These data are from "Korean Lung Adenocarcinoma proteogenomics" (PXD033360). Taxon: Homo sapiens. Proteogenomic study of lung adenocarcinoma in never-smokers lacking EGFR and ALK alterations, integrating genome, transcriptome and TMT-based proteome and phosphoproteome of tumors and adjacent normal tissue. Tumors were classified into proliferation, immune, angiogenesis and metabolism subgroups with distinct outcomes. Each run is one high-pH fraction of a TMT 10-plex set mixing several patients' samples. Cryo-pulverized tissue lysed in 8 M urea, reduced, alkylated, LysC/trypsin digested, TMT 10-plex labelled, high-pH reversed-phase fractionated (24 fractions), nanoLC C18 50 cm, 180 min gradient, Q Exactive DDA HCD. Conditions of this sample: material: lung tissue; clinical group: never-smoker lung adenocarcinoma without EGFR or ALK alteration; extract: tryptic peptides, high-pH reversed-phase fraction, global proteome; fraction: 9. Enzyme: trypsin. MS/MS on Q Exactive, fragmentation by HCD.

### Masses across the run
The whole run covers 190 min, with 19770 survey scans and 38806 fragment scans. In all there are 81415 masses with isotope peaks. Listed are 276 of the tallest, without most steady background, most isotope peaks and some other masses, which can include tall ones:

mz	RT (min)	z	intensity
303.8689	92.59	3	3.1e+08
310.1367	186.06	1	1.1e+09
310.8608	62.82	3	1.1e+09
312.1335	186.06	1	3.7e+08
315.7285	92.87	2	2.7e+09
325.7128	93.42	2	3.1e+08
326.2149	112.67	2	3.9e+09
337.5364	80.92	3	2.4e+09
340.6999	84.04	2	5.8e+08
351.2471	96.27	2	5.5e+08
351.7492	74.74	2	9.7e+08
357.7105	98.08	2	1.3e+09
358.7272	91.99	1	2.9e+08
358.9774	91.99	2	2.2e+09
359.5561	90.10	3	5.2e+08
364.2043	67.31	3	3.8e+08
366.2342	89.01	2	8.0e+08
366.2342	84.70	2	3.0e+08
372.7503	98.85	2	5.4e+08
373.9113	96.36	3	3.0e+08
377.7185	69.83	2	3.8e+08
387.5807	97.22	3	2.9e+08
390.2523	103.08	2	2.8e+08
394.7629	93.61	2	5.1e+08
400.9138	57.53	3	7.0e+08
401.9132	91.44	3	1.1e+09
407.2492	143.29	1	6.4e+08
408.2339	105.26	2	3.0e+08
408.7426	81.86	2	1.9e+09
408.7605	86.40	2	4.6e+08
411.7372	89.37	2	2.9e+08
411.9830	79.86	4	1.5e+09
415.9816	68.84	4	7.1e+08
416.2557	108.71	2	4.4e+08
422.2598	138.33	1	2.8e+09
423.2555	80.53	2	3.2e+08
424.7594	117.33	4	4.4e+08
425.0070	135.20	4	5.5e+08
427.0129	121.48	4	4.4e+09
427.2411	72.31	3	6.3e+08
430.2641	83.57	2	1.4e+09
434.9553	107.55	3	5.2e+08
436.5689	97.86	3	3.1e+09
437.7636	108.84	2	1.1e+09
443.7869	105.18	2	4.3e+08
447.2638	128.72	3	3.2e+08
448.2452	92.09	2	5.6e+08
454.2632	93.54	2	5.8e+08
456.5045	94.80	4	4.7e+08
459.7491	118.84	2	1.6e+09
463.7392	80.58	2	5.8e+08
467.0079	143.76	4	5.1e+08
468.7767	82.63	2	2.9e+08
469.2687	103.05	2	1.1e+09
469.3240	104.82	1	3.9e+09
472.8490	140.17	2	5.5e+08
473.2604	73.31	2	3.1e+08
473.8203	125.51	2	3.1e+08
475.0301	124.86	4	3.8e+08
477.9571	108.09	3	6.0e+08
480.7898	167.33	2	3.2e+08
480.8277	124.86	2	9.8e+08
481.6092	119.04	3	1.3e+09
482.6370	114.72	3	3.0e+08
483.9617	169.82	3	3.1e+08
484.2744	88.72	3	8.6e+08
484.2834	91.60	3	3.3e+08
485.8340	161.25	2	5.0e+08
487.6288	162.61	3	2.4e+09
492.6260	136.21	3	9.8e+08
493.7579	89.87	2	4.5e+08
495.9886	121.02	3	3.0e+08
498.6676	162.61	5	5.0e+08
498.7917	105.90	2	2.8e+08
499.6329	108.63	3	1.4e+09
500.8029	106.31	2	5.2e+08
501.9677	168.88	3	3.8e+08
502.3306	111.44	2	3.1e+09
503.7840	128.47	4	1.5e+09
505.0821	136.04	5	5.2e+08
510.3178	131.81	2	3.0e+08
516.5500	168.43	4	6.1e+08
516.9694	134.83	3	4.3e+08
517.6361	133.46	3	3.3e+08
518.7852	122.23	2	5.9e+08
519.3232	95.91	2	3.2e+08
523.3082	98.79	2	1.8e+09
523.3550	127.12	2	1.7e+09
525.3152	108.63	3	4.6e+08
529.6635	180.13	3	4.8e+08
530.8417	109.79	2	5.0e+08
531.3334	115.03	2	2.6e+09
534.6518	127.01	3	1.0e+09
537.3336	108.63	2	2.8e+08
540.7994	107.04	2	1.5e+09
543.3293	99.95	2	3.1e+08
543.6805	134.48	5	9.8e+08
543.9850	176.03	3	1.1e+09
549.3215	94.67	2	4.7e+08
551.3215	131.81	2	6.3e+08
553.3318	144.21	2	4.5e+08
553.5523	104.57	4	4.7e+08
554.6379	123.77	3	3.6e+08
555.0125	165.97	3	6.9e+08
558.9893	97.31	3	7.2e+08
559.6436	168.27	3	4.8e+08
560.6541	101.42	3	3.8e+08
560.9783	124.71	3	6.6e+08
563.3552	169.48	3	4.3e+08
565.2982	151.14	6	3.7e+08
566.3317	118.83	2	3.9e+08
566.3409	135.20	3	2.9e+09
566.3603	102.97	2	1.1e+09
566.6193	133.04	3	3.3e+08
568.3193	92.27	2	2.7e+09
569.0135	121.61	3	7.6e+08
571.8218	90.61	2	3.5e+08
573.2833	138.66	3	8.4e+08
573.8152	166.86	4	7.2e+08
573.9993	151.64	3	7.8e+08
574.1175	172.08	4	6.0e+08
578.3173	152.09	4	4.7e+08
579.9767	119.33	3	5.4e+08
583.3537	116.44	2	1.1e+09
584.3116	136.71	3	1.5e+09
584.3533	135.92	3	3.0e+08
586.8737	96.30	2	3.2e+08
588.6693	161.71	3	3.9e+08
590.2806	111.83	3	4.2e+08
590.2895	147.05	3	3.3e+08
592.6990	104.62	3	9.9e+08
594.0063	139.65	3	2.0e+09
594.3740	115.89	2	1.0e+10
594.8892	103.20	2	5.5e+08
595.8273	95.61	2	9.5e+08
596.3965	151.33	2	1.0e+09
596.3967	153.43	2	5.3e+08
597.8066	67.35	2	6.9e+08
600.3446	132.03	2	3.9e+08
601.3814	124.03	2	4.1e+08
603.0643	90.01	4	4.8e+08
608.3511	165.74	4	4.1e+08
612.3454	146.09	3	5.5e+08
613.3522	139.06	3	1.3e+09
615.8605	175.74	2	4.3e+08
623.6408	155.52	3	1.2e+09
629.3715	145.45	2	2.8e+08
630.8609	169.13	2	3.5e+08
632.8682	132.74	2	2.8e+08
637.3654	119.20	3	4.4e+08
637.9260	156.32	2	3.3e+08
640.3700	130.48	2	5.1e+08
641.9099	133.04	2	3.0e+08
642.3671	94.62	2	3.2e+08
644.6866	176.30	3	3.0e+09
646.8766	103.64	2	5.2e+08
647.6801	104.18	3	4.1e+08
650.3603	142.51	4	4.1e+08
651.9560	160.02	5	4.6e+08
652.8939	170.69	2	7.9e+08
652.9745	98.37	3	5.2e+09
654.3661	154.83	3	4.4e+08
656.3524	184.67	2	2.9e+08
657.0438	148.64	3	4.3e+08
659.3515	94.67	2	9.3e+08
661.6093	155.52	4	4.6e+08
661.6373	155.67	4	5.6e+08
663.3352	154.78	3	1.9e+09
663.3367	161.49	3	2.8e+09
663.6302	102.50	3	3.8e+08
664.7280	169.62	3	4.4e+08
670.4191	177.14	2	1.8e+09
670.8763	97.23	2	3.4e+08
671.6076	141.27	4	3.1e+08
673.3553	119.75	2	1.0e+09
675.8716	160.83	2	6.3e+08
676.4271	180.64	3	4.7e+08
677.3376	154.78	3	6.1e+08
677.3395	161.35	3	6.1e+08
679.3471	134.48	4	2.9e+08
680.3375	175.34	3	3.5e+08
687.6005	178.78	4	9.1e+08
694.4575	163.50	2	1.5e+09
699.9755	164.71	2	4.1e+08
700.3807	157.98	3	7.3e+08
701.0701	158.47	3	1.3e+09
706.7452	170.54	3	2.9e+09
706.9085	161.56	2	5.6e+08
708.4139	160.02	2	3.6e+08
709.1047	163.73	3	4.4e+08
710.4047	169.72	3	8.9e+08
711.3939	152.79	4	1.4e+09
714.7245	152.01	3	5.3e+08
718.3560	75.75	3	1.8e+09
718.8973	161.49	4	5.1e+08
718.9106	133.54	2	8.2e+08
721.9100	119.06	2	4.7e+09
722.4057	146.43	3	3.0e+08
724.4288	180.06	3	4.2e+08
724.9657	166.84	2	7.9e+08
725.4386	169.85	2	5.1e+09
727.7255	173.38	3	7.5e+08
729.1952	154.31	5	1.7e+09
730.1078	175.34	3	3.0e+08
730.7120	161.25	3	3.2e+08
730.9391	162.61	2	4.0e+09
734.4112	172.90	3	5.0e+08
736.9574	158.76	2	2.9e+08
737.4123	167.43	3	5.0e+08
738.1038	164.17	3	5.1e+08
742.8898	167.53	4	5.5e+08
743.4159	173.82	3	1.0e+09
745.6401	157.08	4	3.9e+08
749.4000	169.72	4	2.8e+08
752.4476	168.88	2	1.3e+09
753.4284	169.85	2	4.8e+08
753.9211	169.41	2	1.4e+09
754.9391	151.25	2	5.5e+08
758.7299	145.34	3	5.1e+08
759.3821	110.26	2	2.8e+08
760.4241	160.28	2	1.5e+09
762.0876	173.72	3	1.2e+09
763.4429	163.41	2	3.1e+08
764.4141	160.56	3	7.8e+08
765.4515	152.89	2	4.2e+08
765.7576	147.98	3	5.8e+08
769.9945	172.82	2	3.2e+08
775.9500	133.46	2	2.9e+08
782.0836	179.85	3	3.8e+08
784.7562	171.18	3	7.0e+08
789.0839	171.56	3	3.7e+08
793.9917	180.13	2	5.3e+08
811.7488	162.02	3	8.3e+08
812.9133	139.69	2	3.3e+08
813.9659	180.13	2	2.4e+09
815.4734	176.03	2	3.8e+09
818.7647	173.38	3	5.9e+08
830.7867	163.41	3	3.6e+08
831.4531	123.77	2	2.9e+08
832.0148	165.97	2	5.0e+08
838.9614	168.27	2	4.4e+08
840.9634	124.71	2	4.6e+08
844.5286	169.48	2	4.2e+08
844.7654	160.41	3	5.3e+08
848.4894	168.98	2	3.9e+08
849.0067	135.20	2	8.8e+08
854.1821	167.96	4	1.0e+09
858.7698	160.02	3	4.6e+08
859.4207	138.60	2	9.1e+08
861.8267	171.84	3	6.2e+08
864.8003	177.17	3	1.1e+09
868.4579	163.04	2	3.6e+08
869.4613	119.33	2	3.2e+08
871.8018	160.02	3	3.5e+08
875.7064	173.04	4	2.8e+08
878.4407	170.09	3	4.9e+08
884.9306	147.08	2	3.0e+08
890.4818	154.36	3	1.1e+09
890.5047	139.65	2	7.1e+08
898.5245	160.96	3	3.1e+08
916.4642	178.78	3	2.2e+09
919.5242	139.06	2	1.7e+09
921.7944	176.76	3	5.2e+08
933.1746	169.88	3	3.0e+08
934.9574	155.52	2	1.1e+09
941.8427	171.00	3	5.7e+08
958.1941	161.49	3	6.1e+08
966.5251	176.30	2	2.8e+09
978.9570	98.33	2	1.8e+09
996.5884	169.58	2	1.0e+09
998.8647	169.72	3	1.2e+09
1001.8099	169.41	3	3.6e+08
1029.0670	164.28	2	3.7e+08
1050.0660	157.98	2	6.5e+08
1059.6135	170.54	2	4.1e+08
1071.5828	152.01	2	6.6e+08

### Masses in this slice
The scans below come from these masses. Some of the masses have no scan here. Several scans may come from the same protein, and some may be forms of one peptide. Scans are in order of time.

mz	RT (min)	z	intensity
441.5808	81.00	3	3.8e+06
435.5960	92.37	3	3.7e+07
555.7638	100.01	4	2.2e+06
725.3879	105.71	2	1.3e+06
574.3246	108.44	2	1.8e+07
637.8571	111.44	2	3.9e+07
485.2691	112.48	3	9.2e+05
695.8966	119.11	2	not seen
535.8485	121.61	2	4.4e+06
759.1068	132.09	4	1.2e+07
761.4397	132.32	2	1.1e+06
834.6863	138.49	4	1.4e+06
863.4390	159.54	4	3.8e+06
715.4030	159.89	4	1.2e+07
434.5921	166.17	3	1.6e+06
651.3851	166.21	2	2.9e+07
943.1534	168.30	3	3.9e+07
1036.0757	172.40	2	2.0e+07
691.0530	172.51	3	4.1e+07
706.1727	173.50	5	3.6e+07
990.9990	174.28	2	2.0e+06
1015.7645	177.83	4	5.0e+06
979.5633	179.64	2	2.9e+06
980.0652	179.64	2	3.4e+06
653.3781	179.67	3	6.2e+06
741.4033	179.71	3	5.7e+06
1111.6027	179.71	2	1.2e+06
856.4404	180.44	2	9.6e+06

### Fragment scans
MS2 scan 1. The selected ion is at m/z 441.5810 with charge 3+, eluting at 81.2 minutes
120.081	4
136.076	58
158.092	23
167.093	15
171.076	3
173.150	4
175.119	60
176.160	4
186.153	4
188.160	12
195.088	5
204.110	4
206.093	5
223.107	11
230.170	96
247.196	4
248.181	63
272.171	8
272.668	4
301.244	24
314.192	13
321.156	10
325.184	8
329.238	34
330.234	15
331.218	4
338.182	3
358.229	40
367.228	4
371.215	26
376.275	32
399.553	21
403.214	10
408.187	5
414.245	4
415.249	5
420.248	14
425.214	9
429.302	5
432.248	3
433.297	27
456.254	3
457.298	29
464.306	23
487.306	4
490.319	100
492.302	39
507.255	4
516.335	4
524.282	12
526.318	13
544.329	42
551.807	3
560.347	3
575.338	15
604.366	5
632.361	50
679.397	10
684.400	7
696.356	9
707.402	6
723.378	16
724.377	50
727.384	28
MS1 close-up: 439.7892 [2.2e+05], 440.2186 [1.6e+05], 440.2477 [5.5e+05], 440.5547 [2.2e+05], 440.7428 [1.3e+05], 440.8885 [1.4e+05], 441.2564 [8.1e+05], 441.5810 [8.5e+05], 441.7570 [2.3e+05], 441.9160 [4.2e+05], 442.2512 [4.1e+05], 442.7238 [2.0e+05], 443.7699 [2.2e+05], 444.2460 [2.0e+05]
Hits:
* (tmt)-VYM(ox)GHGGK(tmt) | 99%
Explained peaks: 136.076 immonium Y, 230.170 intact tag, 301.244 a1, 314.192 y4^2, 329.238 b1, 376.275 y1, 420.248 precursor-CH4SO^3, 433.297 y2, 464.306 a2, 490.319 y3, 492.302 b2, 575.338 b3-CH4SO, 632.361 b4-CH4SO, 684.400 y5, 696.356 b4

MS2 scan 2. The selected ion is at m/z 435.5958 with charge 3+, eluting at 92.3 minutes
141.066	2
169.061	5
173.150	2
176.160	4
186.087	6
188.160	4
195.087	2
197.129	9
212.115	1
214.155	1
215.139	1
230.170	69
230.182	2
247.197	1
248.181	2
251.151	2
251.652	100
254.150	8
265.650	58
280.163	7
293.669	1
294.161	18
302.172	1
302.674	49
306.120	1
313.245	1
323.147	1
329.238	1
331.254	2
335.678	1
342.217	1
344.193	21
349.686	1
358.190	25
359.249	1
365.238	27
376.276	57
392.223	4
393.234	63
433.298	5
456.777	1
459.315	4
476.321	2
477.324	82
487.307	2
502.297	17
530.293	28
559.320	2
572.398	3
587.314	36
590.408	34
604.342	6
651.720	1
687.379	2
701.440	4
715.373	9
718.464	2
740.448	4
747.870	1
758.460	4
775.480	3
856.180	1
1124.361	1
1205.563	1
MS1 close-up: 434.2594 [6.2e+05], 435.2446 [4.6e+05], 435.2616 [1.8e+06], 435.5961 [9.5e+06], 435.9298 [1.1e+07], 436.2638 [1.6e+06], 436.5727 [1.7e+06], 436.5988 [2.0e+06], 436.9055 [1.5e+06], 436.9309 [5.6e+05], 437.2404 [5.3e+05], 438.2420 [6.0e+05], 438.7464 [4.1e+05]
Hits:
* (tmt)-YHGQLTK(tmt) | 99%
Explained peaks: 186.087 int(GQ), 195.087 int(HG), 197.129 int(LT-H2O), 215.139 int(LT), 230.170 intact tag, 265.650 b2^2, 294.161 b3^2, 323.147 int(HGQ), 358.190 b4^2, 359.249 y1-NH3, 365.238 a1, 376.276 y1, 393.234 b1, 456.777 y6^2, 459.315 y2-H2O, 477.324 y2, 502.297 a2, 530.293 b2, 559.320 a3, 572.398 y3-H2O, 587.314 b3, 590.408 y3, 687.379 a4, 701.440 y4-NH3, 715.373 b4, 718.464 y4, 758.460 y5-NH3, 775.480 y5

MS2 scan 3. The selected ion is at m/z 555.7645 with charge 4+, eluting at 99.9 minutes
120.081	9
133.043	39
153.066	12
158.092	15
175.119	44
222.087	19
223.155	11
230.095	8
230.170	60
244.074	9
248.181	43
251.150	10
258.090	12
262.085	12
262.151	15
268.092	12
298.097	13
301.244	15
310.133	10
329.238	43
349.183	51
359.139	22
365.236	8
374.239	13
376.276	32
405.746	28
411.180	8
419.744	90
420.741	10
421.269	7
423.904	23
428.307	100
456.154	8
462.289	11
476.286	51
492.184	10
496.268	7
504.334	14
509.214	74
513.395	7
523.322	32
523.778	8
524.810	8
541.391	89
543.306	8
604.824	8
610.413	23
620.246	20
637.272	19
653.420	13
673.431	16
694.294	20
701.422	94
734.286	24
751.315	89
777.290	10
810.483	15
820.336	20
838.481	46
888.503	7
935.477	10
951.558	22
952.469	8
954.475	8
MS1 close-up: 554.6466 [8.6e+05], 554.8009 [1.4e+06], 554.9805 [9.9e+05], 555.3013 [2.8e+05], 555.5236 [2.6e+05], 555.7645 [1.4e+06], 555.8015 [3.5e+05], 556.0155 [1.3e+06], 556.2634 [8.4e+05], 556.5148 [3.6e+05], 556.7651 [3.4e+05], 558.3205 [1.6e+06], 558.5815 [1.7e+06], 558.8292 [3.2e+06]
Hits:
* (tmt)-VVIC(cam)HLPC(cam)M(ox)NGGQC(cam)SSR | 99%
Explained peaks: 133.043 immonium C(cam), 158.092 y1-NH3, 175.119 y1, 223.155 int(HL-CO), 230.095 int(PC(cam)-CO), 230.170 intact tag, 251.150 int(HL), 258.090 int(PC(cam)), 262.085 int(M(ox)N), 262.151 y2, 298.097 int(C(cam)H), 301.244 a1, 310.133 y5-H2O^2, 329.238 b1, 349.183 y3, 411.180 int(IC(cam)H), 419.744 b5^2, 428.307 b2, 476.286 b6^2, 492.184 y4-NH3, 509.214 y4, 513.395 a3, 524.810 b7^2, 541.391 b3, 604.824 b8^2, 620.246 y5-NH3, 637.272 y5, 673.431 a4, 694.294 y6, 701.422 b4, 734.286 y7-NH3, 751.315 y7, 810.483 a5, 838.481 b5, 951.558 b6

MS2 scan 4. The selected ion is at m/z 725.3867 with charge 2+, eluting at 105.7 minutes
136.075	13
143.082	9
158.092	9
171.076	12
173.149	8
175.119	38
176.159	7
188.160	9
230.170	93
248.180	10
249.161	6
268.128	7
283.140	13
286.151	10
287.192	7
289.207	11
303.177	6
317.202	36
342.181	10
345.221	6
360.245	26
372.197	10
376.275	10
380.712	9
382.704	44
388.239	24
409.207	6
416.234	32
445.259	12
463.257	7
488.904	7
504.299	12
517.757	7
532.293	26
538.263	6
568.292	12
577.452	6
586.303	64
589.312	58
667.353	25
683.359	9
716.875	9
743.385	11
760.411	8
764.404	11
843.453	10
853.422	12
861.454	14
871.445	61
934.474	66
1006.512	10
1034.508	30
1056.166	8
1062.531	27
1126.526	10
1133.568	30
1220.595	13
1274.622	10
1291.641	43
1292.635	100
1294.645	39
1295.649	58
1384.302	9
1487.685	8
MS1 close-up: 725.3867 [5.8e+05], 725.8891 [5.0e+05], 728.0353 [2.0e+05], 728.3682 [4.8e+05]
Hits:
* (tmt)-SAGSGPGQYLQR | 99%
Explained peaks: 136.075 immonium Y, 158.092 y1-NH3, 175.119 y1, 230.170 intact tag, 283.140 int(PGQ), 286.151 y2-NH3, 289.207 a1, 303.177 y2, 317.202 b1, 360.245 a2, 382.704 y6^2, 388.239 b2, 445.259 b3, 504.299 a4, 532.293 b4, 589.312 b5, 716.875 precursor-NH3^2, 743.385 b7, 764.404 y6, 843.453 a8, 861.454 y7, 871.445 b8, 1006.512 a9, 1034.508 b9, 1062.531 y10, 1133.568 y11

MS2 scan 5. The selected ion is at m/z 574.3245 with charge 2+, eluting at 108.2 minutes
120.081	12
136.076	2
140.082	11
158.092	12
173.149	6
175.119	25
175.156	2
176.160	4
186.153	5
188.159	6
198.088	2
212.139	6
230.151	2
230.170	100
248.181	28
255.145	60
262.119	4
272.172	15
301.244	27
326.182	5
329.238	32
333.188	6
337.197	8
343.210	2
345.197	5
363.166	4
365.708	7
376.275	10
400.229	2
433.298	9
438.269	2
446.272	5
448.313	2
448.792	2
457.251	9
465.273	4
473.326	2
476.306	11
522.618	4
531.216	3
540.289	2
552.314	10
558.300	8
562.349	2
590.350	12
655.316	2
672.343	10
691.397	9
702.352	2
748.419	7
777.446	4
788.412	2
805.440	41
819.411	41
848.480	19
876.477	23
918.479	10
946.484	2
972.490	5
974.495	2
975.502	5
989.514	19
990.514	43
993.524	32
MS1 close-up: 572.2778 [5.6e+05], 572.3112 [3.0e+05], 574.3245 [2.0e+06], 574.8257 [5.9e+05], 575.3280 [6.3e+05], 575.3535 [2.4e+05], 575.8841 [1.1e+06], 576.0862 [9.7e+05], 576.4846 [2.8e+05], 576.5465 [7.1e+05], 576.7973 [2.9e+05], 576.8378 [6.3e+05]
Hits:
* (tmt)-VFNTGGAPR | 99%
Explained peaks: 120.081 immonium F, 158.092 y1-NH3, 175.119 y1, 230.170 intact tag, 255.145 y2-NH3, 262.119 int(FN), 272.172 y2, 301.244 a1, 326.182 y3-NH3, 329.238 b1, 343.210 y3, 363.166 int(FNT), 400.229 y4, 448.313 a2, 457.251 y5, 476.306 b2, 540.289 y6-H2O, 558.300 y6, 562.349 a3, 590.350 b3, 655.316 y7-NH3, 672.343 y7, 691.397 b4, 748.419 b5, 777.446 a6, 788.412 b6-NH3, 805.440 b6, 819.411 y8, 848.480 a7, 876.477 b7

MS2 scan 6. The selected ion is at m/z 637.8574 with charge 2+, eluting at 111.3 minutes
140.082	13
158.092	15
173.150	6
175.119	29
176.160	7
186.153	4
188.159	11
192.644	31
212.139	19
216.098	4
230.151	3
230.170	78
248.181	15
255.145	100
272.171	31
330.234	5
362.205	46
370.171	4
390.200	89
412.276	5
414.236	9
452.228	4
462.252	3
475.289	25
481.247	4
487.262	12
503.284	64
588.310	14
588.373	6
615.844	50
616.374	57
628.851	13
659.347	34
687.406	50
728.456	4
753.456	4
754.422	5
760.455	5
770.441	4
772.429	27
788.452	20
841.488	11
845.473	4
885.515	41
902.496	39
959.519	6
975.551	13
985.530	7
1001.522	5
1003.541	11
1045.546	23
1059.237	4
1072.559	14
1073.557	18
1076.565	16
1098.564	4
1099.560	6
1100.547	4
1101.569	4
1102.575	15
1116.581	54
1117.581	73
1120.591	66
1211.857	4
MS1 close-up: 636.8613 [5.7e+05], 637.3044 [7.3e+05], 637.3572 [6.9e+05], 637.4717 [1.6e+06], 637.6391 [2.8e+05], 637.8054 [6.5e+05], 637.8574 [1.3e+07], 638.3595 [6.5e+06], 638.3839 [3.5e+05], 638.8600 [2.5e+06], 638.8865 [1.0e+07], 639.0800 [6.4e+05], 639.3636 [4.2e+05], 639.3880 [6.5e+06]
Hits:
* (tmt)-C(cam)LIATGGTPR | 99%
Explained peaks: 158.092 y1-NH3, 175.119 y1, 216.098 int(TGG), 230.170 intact tag, 255.145 y2-NH3, 272.171 y2, 362.205 a1, 390.200 b1, 475.289 a2, 487.262 y5, 503.284 b2, 588.310 y6, 588.373 a3, 616.374 b3, 628.851 precursor-H2O^2, 659.347 y7, 687.406 b4, 754.422 y8-H2O, 760.455 a5, 770.441 b5-H2O, 772.429 y8, 788.452 b5, 845.473 b6, 885.515 y9, 902.496 b7, 975.551 a8, 985.530 b8-H2O, 1003.541 b8

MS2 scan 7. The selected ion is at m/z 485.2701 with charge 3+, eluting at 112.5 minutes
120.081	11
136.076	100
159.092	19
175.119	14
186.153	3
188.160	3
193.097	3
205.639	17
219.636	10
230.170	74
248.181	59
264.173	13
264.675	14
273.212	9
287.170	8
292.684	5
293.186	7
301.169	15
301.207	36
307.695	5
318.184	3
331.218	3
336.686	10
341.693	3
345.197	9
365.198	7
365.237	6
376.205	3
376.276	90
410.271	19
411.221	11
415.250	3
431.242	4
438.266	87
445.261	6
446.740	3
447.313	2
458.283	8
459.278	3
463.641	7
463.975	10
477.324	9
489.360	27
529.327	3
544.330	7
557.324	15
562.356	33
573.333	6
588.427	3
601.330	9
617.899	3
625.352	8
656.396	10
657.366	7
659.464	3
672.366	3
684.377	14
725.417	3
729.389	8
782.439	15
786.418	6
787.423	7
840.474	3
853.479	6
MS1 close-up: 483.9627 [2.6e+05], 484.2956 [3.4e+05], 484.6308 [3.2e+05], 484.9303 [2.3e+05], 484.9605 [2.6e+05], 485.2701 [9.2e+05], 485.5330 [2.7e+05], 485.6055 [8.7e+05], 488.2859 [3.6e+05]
Hits:
* (tmt)-AHYAGYWK(tmt) | 99%
Explained peaks: 136.076 immonium Y, 159.092 immonium W, 219.636 b2^2, 230.170 intact tag, 273.212 a1, 301.169 b3^2, 301.207 b1, 336.686 b4^2, 365.198 b5^2, 376.276 y1, 410.271 a2, 438.266 b2, 562.356 y2, 573.333 a3, 601.330 b3, 672.366 b4, 725.417 y3, 729.389 b5, 782.439 y4, 853.479 y5

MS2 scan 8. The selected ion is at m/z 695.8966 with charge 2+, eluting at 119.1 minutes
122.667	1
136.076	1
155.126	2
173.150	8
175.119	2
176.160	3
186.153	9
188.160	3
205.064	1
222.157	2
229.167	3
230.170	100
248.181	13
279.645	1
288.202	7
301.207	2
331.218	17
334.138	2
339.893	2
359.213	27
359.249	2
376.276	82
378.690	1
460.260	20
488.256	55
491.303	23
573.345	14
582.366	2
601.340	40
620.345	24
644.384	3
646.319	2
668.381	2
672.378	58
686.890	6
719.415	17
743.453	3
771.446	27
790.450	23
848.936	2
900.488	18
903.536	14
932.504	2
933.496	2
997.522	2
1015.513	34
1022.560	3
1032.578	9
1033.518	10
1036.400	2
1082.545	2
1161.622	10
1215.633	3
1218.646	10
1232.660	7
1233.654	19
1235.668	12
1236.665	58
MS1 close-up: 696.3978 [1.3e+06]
Hits:
* (tmt)-EELAVEDK(tmt) | 99%
Explained peaks: 230.170 intact tag, 331.218 a1, 359.213 b1, 359.249 y1-NH3, 376.276 y1, 460.260 a2, 488.256 b2, 491.303 y2, 573.345 a3, 601.340 b3, 620.345 y3, 644.384 a4, 672.378 b4, 686.890 precursor-H2O^2, 719.415 y4, 743.453 a5, 771.446 b5, 790.450 y5, 900.488 b6, 903.536 y6, 1015.513 b7, 1032.578 y7

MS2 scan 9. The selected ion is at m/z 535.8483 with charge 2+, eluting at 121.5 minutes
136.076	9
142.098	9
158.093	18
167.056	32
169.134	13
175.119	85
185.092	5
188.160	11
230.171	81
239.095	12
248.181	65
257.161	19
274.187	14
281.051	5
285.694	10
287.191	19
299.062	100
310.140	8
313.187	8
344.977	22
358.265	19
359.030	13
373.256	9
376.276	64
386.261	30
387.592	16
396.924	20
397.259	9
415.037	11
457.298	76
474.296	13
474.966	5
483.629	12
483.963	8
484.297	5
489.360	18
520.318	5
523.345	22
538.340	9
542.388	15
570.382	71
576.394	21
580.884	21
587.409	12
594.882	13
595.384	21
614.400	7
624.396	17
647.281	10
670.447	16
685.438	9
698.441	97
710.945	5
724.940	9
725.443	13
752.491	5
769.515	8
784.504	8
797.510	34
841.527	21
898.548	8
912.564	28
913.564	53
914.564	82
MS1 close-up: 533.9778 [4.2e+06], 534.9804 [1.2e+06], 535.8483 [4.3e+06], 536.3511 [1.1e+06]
Hits:
* (tmt)-GVALQVVR | 99%
Explained peaks: 158.093 y1-NH3, 175.119 y1, 230.171 intact tag, 257.161 y2-NH3, 274.187 y2, 287.191 b1, 313.187 int(ALQ), 358.265 a2, 373.256 y3, 386.261 b2, 457.298 b3, 542.388 a4, 570.382 b4, 614.400 y5, 670.447 a5, 685.438 y6, 698.441 b5, 769.515 a6, 784.504 y7, 797.510 b6

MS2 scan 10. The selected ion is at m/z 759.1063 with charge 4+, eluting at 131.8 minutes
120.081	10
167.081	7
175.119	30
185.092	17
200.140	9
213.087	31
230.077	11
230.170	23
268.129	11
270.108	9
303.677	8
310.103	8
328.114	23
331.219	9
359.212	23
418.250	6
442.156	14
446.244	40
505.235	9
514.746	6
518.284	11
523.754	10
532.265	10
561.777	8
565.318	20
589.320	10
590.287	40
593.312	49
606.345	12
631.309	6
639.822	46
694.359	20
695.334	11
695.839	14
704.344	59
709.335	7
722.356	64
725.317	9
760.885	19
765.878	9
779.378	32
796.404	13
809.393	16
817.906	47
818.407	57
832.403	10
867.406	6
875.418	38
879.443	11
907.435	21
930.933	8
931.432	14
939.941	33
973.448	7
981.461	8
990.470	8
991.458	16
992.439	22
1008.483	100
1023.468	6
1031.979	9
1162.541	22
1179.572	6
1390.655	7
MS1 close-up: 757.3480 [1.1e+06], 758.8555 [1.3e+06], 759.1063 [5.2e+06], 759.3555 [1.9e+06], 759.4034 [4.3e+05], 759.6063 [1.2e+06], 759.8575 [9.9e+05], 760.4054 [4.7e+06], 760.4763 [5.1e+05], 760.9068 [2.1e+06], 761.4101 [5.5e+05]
Hits:
* (tmt)-ESFEGQM(ox)TEDNIEVGIC(cam)NEAGFRR | 90%
Explained peaks: 120.081 immonium F, 175.119 y1, 230.077 int(DN), 230.170 intact tag, 303.677 y5^2, 331.219 y2, 359.212 b1, 418.250 a2, 446.244 b2, 505.235 y8^2, 518.284 y4-NH3, 561.777 y9^2, 565.318 a3, 589.320 y5-NH3, 590.287 y10^2, 593.312 b3, 606.345 y5, 631.309 y11-NH3^2, 639.822 y11^2, 694.359 a4, 695.334 y12-H2O^2, 695.839 y12-H2O^2 iso1, 704.344 y12^2, 722.356 b4, 760.885 y13^2, 779.378 b5, 809.393 y14-NH3^2, 817.906 y14^2, 818.407 y14^2 iso1, 832.403 y7-NH3, 875.418 y15^2, 879.443 a6, 907.435 b6, 930.933 y16-H2O^2, 931.432 y16-NH3^2, 939.941 y16^2, 981.461 y17-H2O^2, 990.470 y17^2, 991.458 y8-H2O, 992.439 y8-NH3, 1162.541 y10-NH3, 1179.572 y10, 1390.655 y12-NH3

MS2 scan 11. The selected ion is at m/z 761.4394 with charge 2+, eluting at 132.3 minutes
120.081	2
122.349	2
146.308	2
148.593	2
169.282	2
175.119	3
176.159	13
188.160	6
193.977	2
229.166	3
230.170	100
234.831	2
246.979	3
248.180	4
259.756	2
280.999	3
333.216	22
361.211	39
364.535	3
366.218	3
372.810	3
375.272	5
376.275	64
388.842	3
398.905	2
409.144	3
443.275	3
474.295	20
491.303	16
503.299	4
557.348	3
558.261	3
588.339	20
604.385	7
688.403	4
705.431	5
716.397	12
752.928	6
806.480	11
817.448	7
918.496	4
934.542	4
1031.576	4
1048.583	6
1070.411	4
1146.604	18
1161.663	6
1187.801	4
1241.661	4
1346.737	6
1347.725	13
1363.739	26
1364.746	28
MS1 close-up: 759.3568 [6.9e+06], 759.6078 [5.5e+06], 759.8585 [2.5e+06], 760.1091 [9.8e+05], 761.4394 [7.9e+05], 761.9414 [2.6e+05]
Hits:
* (tmt)-MLNQTTLDK(tmt) | 99%
Explained peaks: 230.170 intact tag, 333.216 a1, 361.211 b1, 376.275 y1, 474.295 b2, 491.303 y2, 588.339 b3, 604.385 y3, 688.403 y4-NH3, 705.431 y4, 716.397 b4, 752.928 precursor-NH3^2, 806.480 y5, 817.448 b5, 918.496 b6, 934.542 y6, 1031.576 b7, 1048.583 y7, 1146.604 b8, 1161.663 y8

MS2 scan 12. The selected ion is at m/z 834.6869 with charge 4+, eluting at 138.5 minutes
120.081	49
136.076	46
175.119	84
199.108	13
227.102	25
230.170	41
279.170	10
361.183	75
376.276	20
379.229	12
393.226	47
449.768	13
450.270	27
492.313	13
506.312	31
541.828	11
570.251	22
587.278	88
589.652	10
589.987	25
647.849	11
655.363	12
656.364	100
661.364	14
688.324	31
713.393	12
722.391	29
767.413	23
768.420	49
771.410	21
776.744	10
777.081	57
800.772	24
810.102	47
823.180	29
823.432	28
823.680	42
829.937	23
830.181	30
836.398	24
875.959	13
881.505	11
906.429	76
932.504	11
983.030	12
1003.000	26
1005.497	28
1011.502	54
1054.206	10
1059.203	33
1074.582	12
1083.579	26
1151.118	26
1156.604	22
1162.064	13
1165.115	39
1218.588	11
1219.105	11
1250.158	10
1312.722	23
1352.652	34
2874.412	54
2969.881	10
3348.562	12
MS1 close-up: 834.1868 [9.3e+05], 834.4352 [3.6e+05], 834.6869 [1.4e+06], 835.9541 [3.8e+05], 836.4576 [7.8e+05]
Hits: no reliable match

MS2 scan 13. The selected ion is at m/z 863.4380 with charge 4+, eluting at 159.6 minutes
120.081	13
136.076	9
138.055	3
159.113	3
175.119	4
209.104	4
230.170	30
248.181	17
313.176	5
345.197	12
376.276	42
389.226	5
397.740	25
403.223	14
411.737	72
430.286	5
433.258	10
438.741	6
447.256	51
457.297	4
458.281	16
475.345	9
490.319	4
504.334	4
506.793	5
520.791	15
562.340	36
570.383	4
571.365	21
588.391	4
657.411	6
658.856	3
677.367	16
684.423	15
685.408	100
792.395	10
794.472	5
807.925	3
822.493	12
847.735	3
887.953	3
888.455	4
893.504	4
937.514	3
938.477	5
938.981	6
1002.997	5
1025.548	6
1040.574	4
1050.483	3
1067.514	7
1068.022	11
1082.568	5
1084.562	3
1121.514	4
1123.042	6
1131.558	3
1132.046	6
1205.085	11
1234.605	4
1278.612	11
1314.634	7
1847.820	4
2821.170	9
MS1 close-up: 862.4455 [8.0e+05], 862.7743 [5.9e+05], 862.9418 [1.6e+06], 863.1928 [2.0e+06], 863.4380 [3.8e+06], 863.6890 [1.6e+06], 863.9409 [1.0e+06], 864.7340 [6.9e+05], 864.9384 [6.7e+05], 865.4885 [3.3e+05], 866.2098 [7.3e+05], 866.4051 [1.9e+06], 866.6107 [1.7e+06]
Hits:
* (tmt)-DLLNHAFFQEETGVRVELAEEDDGEK(tmt) selected as M+2 | 98%
Explained peaks: 120.081 immonium F, 209.104 int(HA), 230.170 intact tag, 345.197 b1, 376.276 y1, 403.223 b5-NH3^2, 411.737 b5^2, 430.286 a2, 438.741 b6-NH3^2, 447.256 b6^2, 458.281 b2, 520.791 b7^2, 562.340 y3, 571.365 b3, 657.411 a4, 677.367 y4, 685.408 b4, 792.395 y5, 887.953 y14^2, 888.455 y14^2 iso1, 893.504 b6, 938.477 y15^2, 938.981 y15^2 iso1, 1002.997 y16^2, 1040.574 b7, 1050.483 y7, 1067.514 y17^2, 1068.022 y17^2 iso1, 1121.514 y8, 1123.042 y18-NH3^2, 1131.558 y18^2, 1205.085 y19^2, 1234.605 y9, 1278.612 y20^2

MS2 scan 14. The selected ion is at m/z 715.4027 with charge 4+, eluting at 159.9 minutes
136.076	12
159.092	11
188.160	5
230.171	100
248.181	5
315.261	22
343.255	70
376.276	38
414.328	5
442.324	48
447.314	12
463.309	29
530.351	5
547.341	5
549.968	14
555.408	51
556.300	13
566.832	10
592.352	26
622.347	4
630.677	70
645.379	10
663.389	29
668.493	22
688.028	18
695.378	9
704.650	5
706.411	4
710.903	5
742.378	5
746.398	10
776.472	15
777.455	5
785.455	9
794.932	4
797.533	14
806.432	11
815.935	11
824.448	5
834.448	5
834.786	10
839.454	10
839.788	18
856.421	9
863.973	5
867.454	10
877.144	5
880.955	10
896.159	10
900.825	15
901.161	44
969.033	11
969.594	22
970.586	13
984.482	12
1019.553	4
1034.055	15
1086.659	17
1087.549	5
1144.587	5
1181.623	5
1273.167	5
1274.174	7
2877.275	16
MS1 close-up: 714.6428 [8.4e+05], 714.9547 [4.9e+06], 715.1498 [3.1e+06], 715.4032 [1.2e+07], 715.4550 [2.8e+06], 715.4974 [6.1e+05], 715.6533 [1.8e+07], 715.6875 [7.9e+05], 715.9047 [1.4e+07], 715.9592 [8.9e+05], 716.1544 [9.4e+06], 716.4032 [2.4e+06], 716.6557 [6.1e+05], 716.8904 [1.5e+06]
Hits:
* (tmt)-LVIIEGDLERTEERAELAESK(tmt) | 99%
Explained peaks: 230.171 intact tag, 315.261 a1, 343.255 b1, 376.276 y1, 414.328 a2, 442.324 b2, 463.309 y2, 549.968 y12^3, 555.408 b3, 566.832 y8^2, 592.352 y3, 622.347 y9-H2O^2, 630.677 y14^3, 645.379 y4-H2O, 663.389 y4, 668.493 b4, 688.028 y16^3, 710.903 precursor-H2O^4, 746.398 y11^2, 776.472 y5, 797.533 b5, 806.432 y19^3, 815.935 y12-NH3^2, 824.448 y12^2, 839.454 y20^3, 839.788 y20^3 iso1, 863.973 b13^2, 969.033 b15-NH3^2, 1087.549 y17-NH3^2

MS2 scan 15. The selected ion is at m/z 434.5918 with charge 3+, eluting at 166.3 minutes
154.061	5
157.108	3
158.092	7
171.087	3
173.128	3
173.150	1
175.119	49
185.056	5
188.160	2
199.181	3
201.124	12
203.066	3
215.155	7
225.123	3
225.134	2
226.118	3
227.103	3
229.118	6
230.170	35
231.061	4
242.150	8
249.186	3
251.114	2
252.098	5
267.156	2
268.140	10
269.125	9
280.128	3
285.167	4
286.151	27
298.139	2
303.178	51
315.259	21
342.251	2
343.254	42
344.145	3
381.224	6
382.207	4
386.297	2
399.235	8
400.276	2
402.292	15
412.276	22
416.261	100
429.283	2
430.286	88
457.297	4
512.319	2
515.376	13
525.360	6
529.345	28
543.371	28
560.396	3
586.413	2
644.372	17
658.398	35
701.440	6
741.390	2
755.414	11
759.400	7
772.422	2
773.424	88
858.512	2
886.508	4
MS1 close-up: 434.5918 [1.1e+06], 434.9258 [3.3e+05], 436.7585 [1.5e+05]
Hits:
* (tmt)-LSLDDLLQR | 99%
Explained peaks: 157.108 y1-H2O, 158.092 y1-NH3, 173.128 int(SL-CO), 175.119 y1, 201.124 int(SL), 203.066 int(DD-CO), 229.118 int(LD), 230.170 intact tag, 231.061 int(DD), 242.150 int(LQ), 285.167 y2-H2O, 286.151 y2-NH3, 303.178 y2, 315.259 a1, 343.254 b1, 344.145 int(LDD), 399.235 y3-NH3, 402.292 a2, 412.276 b2-H2O, 416.261 y3, 430.286 b2, 512.319 y4-NH3, 515.376 a3, 525.360 b3-H2O, 529.345 y4, 543.371 b3, 644.372 y5, 658.398 b4, 741.390 y6-H2O, 755.414 b5-H2O, 759.400 y6, 773.424 b5, 858.512 a6, 886.508 b6

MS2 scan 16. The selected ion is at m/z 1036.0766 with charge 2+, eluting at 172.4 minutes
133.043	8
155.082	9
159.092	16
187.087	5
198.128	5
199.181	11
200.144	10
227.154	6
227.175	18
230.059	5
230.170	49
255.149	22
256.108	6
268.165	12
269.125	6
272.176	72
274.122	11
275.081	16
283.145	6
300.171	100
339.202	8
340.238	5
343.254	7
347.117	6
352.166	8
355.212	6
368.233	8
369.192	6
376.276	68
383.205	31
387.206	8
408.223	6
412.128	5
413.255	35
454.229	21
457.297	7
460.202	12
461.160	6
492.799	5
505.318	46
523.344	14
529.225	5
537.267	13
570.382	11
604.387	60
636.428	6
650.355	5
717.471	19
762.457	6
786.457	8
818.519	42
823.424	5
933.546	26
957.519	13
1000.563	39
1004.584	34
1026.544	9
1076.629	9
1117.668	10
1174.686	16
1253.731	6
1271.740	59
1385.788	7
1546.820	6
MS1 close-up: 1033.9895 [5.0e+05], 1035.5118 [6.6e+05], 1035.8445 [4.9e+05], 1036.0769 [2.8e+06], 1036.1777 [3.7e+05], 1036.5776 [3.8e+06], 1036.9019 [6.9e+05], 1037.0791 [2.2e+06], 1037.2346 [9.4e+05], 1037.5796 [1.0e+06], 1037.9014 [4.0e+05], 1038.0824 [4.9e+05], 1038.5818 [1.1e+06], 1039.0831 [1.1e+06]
Hits:
* WLLLC(cam)NPGLADTIVEK(tmt) | 99%
Explained peaks: 133.043 immonium C(cam), 155.082 int(PG), 159.092 immonium W, 199.181 int(LL-CO), 227.175 int(LL), 230.170 intact tag, 268.165 int(PGL), 269.125 int(NPG), 272.176 a2, 274.122 int(LC(cam)), 275.081 int(C(cam)N), 300.171 b2, 339.202 int(PGLA), 376.276 y1, 387.206 int(LLC(cam)), 413.255 b3, 454.229 int(PGLAD), 505.318 y2, 604.387 y3, 717.471 y4, 818.519 y5, 933.546 y6, 1004.584 y7, 1117.668 y8, 1174.686 y9, 1253.731 y10-H2O, 1271.740 y10, 1385.788 y11

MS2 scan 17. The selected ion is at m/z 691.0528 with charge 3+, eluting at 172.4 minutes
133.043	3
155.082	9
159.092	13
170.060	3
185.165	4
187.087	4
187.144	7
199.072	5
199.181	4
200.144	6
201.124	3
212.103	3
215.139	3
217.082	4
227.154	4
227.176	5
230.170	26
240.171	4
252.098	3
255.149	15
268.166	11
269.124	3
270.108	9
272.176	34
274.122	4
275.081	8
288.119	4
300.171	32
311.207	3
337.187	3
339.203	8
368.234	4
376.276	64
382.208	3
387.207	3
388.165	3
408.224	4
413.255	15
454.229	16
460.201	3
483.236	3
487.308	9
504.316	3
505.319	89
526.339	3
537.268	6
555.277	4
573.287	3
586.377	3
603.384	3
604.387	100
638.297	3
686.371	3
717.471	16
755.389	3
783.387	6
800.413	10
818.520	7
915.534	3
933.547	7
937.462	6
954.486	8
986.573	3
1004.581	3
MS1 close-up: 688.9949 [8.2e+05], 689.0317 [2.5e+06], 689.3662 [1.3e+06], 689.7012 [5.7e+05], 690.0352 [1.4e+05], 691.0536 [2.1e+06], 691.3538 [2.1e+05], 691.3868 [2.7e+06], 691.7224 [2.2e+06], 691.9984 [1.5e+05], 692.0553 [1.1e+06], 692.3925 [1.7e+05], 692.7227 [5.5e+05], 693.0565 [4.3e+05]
Same neutral mass as scan 16, at another charge and at about the same time. The peaks in common include scan 16's b3, y1, y2, y3, y4, y5, y6 and y7.
Hits:
* WLLLC(cam)NPGLADTIVEK(tmt) | 99%
Explained peaks: 133.043 immonium C(cam), 155.082 int(PG), 159.092 immonium W, 187.144 int(TI-CO), 199.072 int(DT-H2O), 199.181 int(LL-CO), 212.103 int(NP), 215.139 int(TI), 217.082 int(DT), 227.176 int(LL), 230.170 intact tag, 268.166 int(PGL), 269.124 int(NPG), 270.108 int(ADT-H2O), 272.176 a2, 274.122 int(LC(cam)), 275.081 int(C(cam)N), 288.119 int(ADT), 300.171 b2, 339.203 int(PGLA), 376.276 y1, 382.208 int(NPGL), 387.207 int(LLC(cam)), 388.165 int(LC(cam)N), 413.255 b3, 454.229 int(PGLAD), 487.308 y2-H2O, 505.319 y2, 526.339 b4, 555.277 int(PGLADT), 586.377 y3-H2O, 604.387 y3, 686.371 b5, 717.471 y4, 783.387 b6-NH3, 800.413 b6, 818.520 y5, 915.534 y6-H2O, 933.547 y6, 937.462 b8-NH3, 954.486 b8, 986.573 y7-H2O, 1004.581 y7

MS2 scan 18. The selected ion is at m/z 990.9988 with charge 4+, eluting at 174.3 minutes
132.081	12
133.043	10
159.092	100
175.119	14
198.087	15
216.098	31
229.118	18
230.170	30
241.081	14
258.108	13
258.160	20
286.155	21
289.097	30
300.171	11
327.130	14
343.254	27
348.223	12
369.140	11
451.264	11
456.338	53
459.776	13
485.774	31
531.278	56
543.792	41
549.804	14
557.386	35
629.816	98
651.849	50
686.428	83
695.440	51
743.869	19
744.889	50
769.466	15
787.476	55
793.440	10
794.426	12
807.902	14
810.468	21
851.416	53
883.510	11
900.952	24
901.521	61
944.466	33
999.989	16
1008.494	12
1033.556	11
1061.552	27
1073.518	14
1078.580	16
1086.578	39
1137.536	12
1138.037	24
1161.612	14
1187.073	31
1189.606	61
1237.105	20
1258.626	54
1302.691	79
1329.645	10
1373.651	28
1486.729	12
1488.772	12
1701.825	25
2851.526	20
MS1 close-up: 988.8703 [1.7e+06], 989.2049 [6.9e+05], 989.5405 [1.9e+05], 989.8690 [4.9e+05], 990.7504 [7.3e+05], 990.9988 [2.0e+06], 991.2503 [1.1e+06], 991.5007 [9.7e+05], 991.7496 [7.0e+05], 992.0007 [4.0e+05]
Hits:
* (tmt)-LITETNC(cam)QLWVVEEQSVSQIDGDFEDYK(tmt)R selected as M+1 | 99%
Explained peaks: 133.043 immonium C(cam), 159.092 immonium W, 175.119 y1, 198.087 int(TN-H2O), 216.098 int(TN), 229.118 int(VE), 230.170 intact tag, 258.108 int(EQ), 258.160 int(WV-CO), 286.155 int(WV), 289.097 int(C(cam)Q), 300.171 int(LW), 343.254 b1, 348.223 y3^2, 456.338 b2, 543.792 y6^2, 557.386 b3, 629.816 y8^2, 686.428 b4, 695.440 y3, 743.869 y10^2, 769.466 b5-H2O, 787.476 b5, 793.440 y4-NH3, 807.902 y11^2, 810.468 y4, 851.416 y12^2, 883.510 b6-H2O, 900.952 y13^2, 901.521 b6, 944.466 y14^2, 999.989 y15-NH3^2, 1008.494 y15^2, 1033.556 a7, 1061.552 b7, 1086.578 y6, 1137.536 y17^2, 1138.037 y17^2 iso1, 1161.612 a8, 1187.073 y18^2, 1189.606 b8, 1258.626 y8, 1302.691 b9, 1329.645 y20^2, 1373.651 y9, 1486.729 y10, 1488.772 b10, 1701.825 y12

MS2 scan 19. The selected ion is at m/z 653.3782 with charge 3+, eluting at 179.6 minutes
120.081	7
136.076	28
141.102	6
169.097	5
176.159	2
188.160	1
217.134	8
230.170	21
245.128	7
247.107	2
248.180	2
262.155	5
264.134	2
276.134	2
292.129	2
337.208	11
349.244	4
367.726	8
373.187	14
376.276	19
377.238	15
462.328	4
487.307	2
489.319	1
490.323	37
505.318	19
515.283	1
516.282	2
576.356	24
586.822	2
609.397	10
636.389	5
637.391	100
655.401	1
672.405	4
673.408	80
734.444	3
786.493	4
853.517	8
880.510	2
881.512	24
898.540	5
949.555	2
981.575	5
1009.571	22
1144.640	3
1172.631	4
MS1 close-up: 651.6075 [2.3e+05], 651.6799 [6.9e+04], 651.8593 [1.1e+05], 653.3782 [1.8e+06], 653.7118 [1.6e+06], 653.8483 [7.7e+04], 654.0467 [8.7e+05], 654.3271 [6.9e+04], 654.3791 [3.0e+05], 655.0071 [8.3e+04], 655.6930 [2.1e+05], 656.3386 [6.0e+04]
Hits:
* (tmt)-FLFPFQYLPAEK(tmt) | 99%
Explained peaks: 120.081 immonium F, 136.076 immonium Y, 141.102 int(PA-CO), 169.097 int(PA), 217.134 int(FP-CO), 230.170 intact tag, 245.128 int(FP), 264.134 int(QY-CO), 276.134 int(FQ), 292.129 int(QY), 337.208 y4^2, 349.244 a1, 373.187 int(PFQ), 376.276 y1, 377.238 b1, 462.328 a2, 487.307 y2-H2O, 490.323 b2, 505.318 y2, 576.356 y3, 609.397 a3, 637.391 b3, 655.401 y4-H2O, 673.408 y4, 734.444 b4, 786.493 y5, 853.517 a5, 881.512 b5, 949.555 y6, 981.575 a6, 1009.571 b6, 1144.640 a7, 1172.631 b7

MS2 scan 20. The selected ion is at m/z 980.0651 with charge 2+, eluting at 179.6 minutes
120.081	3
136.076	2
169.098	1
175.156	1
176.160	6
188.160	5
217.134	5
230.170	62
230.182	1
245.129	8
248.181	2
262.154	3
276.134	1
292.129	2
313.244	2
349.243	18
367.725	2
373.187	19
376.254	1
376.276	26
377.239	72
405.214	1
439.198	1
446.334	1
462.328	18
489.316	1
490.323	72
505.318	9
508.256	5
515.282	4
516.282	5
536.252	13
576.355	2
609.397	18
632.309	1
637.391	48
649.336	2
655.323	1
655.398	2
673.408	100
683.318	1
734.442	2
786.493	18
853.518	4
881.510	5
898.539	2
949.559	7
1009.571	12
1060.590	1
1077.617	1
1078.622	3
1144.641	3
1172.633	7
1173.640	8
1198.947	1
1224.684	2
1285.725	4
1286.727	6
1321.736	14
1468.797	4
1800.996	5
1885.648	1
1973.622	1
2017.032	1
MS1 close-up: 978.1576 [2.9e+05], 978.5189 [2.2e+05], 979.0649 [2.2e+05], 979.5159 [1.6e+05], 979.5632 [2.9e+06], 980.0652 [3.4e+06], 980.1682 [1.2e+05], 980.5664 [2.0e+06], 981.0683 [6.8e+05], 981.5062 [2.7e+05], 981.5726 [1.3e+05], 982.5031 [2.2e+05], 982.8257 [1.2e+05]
Hits:
* (tmt)-FLFPFQYLPAEK(tmt) selected as M+1 | 99%
Explained peaks: 120.081 immonium F, 136.076 immonium Y, 169.098 int(PA), 217.134 int(FP-CO), 230.170 intact tag, 245.129 int(FP), 276.134 int(FQ), 292.129 int(QY), 349.243 a1, 373.187 int(PFQ), 376.276 y1, 377.239 b1, 405.214 int(QYL), 439.198 int(FQY), 462.328 a2, 490.323 b2, 505.318 y2, 536.252 int(PFQY), 576.355 y3, 609.397 a3, 637.391 b3, 649.336 int(PFQYL), 655.398 y4-H2O, 673.408 y4, 734.442 b4, 786.493 y5, 853.518 a5, 881.510 b5, 949.559 y6, 1009.571 b6, 1060.590 y7-NH3, 1077.617 y7, 1078.622 y7 iso1, 1144.641 a7, 1172.633 b7, 1173.640 b7 iso1, 1224.684 y8, 1285.725 b8, 1286.727 b8 iso1, 1321.736 y9, 1468.797 y10

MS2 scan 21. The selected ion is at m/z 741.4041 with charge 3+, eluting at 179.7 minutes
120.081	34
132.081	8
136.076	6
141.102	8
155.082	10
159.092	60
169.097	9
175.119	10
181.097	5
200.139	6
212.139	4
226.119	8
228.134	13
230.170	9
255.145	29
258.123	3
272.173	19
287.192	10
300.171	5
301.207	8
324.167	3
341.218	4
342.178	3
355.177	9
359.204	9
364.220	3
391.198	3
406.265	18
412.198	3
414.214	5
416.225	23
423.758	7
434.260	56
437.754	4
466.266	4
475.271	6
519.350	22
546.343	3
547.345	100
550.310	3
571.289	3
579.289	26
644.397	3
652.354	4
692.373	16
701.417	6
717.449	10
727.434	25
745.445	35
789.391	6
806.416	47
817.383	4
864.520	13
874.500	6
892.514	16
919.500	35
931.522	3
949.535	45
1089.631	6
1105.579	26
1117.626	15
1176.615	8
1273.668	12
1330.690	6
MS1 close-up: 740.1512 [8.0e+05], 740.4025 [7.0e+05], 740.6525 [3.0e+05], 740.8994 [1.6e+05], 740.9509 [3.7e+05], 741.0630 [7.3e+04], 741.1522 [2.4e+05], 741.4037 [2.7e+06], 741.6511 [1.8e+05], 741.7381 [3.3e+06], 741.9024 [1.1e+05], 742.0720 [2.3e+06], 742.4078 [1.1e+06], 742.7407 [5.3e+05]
Hits:
* (tmt)-GFLPTFGPAWINLYGSPR | 99%
Explained peaks: 120.081 immonium F, 136.076 immonium Y, 141.102 int(PA-CO), 155.082 int(GP), 159.092 immonium W, 169.097 int(PA), 175.119 y1, 200.139 int(IN-CO), 226.119 int(GPA), 228.134 int(IN), 230.170 intact tag, 255.145 y2-NH3, 258.123 int(AW), 272.173 y2, 287.192 b1, 300.171 int(WI), 341.218 int(INL), 342.178 y3-NH3, 355.177 int(PAW), 359.204 y3, 391.198 int(NLY), 406.265 a2, 412.198 int(GPAW), 414.214 int(WIN), 416.225 y4, 434.260 b2, 519.350 a3, 547.345 b3, 571.289 int(PTFGPA), 579.289 y5, 644.397 b4, 692.373 y6, 717.449 a5, 727.434 b5-H2O, 745.445 b5, 789.391 y7-NH3, 806.416 y7, 864.520 a6, 874.500 b6-H2O, 892.514 b6, 919.500 y8, 931.522 b7-H2O, 949.535 b7, 1089.631 a9, 1105.579 y9, 1117.626 b9, 1176.615 y10, 1273.668 y11, 1330.690 y12

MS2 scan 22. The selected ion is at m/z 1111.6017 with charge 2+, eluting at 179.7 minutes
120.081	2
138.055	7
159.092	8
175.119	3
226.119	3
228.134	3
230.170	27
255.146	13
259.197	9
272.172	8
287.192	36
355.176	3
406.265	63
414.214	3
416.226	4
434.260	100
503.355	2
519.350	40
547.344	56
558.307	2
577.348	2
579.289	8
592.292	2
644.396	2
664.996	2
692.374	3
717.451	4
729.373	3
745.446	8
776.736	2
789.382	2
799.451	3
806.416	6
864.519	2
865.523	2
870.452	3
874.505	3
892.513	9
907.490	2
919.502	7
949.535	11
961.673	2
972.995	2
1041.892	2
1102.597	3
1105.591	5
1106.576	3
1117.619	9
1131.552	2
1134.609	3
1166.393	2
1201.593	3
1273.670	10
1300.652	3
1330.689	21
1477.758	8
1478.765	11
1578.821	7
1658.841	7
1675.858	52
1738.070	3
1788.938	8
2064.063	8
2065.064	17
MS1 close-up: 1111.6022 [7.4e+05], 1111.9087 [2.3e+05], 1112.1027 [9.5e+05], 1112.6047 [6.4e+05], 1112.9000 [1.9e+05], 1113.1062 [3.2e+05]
Same neutral mass as scan 21, at another charge and at about the same time. Shared peaks include that scan's y2, y4, y5, y6, y7, y8, y11 and y12.
Hits:
* (tmt)-GFLPTFGPAWINLYGSPR | 99%
Explained peaks: 120.081 immonium F, 159.092 immonium W, 175.119 y1, 226.119 int(GPA), 228.134 int(IN), 230.170 intact tag, 255.146 y2-NH3, 259.197 a1, 272.172 y2, 287.192 b1, 355.176 int(PAW), 406.265 a2, 414.214 int(WIN), 416.226 y4, 434.260 b2, 519.350 a3, 547.344 b3, 579.289 y5, 644.396 b4, 692.374 y6, 717.451 a5, 745.446 b5, 789.382 y7-NH3, 806.416 y7, 864.519 a6, 865.523 a6 iso1, 874.505 b6-H2O, 892.513 b6, 919.502 y8, 949.535 b7, 1102.597 precursor-H2O^2, 1117.619 b9, 1273.670 y11, 1330.689 y12, 1477.758 y13, 1478.765 y13 iso1, 1578.821 y14, 1658.841 y15-NH3, 1675.858 y15, 1788.938 y16

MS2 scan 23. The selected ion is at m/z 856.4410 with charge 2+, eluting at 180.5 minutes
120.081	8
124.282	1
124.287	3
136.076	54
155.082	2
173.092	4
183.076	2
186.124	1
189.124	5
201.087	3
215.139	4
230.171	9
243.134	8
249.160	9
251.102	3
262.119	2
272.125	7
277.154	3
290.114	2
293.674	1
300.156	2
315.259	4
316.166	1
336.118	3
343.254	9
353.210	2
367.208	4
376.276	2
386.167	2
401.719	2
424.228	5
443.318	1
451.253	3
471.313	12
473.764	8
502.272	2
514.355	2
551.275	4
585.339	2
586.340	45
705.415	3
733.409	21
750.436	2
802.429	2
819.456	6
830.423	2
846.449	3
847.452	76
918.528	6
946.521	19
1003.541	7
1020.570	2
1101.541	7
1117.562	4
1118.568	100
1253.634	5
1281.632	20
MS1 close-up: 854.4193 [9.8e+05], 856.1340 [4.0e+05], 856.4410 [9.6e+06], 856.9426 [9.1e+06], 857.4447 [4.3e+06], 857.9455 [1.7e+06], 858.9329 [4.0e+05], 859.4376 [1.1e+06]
Hits:
* (tmt)-LQDFNVGDYIEAV | 99%
Explained peaks: 120.081 immonium F, 136.076 immonium Y, 173.092 int(EA-CO), 183.076 int(EA-H2O), 189.124 y2, 201.087 int(EA), 215.139 int(IE-CO), 230.171 intact tag, 243.134 int(IE), 249.160 int(YI-CO), 262.119 int(FN), 272.125 int(VGD), 277.154 int(YI), 300.156 y3-H2O, 315.259 a1, 336.118 int(GDY), 343.254 b1, 386.167 int(NVGD), 443.318 a2, 471.313 b2, 586.340 b3, 705.415 a4, 733.409 b4, 819.456 a5, 830.423 b5-NH3, 847.452 b5, 918.528 a6, 946.521 b6, 1003.541 b7, 1101.541 b8-NH3, 1118.568 b8, 1253.634 a9, 1281.632 b9

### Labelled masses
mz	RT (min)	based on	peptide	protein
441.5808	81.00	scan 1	(tmt)-VYM(ox)GHGGK(tmt)	CNDP2
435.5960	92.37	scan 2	(tmt)-YHGQLTK(tmt)	CPT2
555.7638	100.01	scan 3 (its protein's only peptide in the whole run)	(tmt)-VVIC(cam)HLPC(cam)M(ox)NGGQC(cam)SSR	LTBP1 (rests on one peptide)
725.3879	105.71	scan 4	(tmt)-SAGSGPGQYLQR	CPT2
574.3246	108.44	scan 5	(tmt)-VFNTGGAPR	CAD
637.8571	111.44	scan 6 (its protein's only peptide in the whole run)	(tmt)-C(cam)LIATGGTPR	AIFM1 (rests on one peptide)
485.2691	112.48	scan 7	(tmt)-AHYAGYWK(tmt)	ECI1
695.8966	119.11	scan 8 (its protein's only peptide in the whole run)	(tmt)-EELAVEDK(tmt)	ABCF1 (rests on one peptide)
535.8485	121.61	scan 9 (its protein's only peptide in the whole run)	(tmt)-GVALQVVR	NRP2 (rests on one peptide)
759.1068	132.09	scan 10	(tmt)-ESFEGQM(ox)TEDNIEVGIC(cam)NEAGFRR	PSMA2
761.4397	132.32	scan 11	(tmt)-MLNQTTLDK(tmt)	FER1L6
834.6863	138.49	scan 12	unknown	-
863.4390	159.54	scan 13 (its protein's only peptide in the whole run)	(tmt)-DLLNHAFFQEETGVRVELAEEDDGEK(tmt) selected as M+2	WNK1 (rests on one peptide)
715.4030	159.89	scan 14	(tmt)-LVIIEGDLERTEERAELAESK(tmt)	TPM3
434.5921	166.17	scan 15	(tmt)-LSLDDLLQR	CAD
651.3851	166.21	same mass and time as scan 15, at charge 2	(tmt)-LSLDDLLQR	CAD
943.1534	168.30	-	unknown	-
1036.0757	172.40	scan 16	WLLLC(cam)NPGLADTIVEK(tmt)	PYGB
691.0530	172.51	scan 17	WLLLC(cam)NPGLADTIVEK(tmt)	PYGB
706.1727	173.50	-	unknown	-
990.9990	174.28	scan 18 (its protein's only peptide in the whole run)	(tmt)-LITETNC(cam)QLWVVEEQSVSQIDGDFEDYK(tmt)R selected as M+1	ABCF1 (rests on one peptide)
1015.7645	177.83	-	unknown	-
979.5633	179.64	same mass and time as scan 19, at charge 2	(tmt)-FLFPFQYLPAEK(tmt)	FER1L6
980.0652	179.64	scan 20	(tmt)-FLFPFQYLPAEK(tmt) selected as M+1	FER1L6
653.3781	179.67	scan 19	(tmt)-FLFPFQYLPAEK(tmt)	FER1L6
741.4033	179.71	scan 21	(tmt)-GFLPTFGPAWINLYGSPR	FER1L6
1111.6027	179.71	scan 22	(tmt)-GFLPTFGPAWINLYGSPR	FER1L6
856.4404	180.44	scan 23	(tmt)-LQDFNVGDYIEAV	PYGB

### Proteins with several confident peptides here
- Scans 2 and 4: 2 peptides of Carnitine O-palmitoyltransferase 2, mitochondrial (CPT2, P23786). These scans cover residues 26-37 and 538-544 of its 658 residues.
- Scans 5 and 15: 2 peptides of Multifunctional protein CAD (CAD, P27708). These scans cover residues 169-177 and 1723-1731 of its 2225 residues.
- Scans 8 and 18: 2 peptides of ATP-binding cassette sub-family F member 1 (ABCF1, Q8NE71). These scans cover residues 43-50 and 801-829 of its 845 residues.
- Scans 11, 19, 20, 21 and 22: 3 peptides of Fer-1-like protein 6 (FER1L6, Q2WGJ9). These scans cover residues 355-372, 653-661 and 1657-1668 of its 1857 residues.
- Scans 16, 17 and 23: 2 peptides of Glycogen phosphorylase, brain form (PYGB, P11216). These scans cover residues 255-267 and 492-507 of its 843 residues.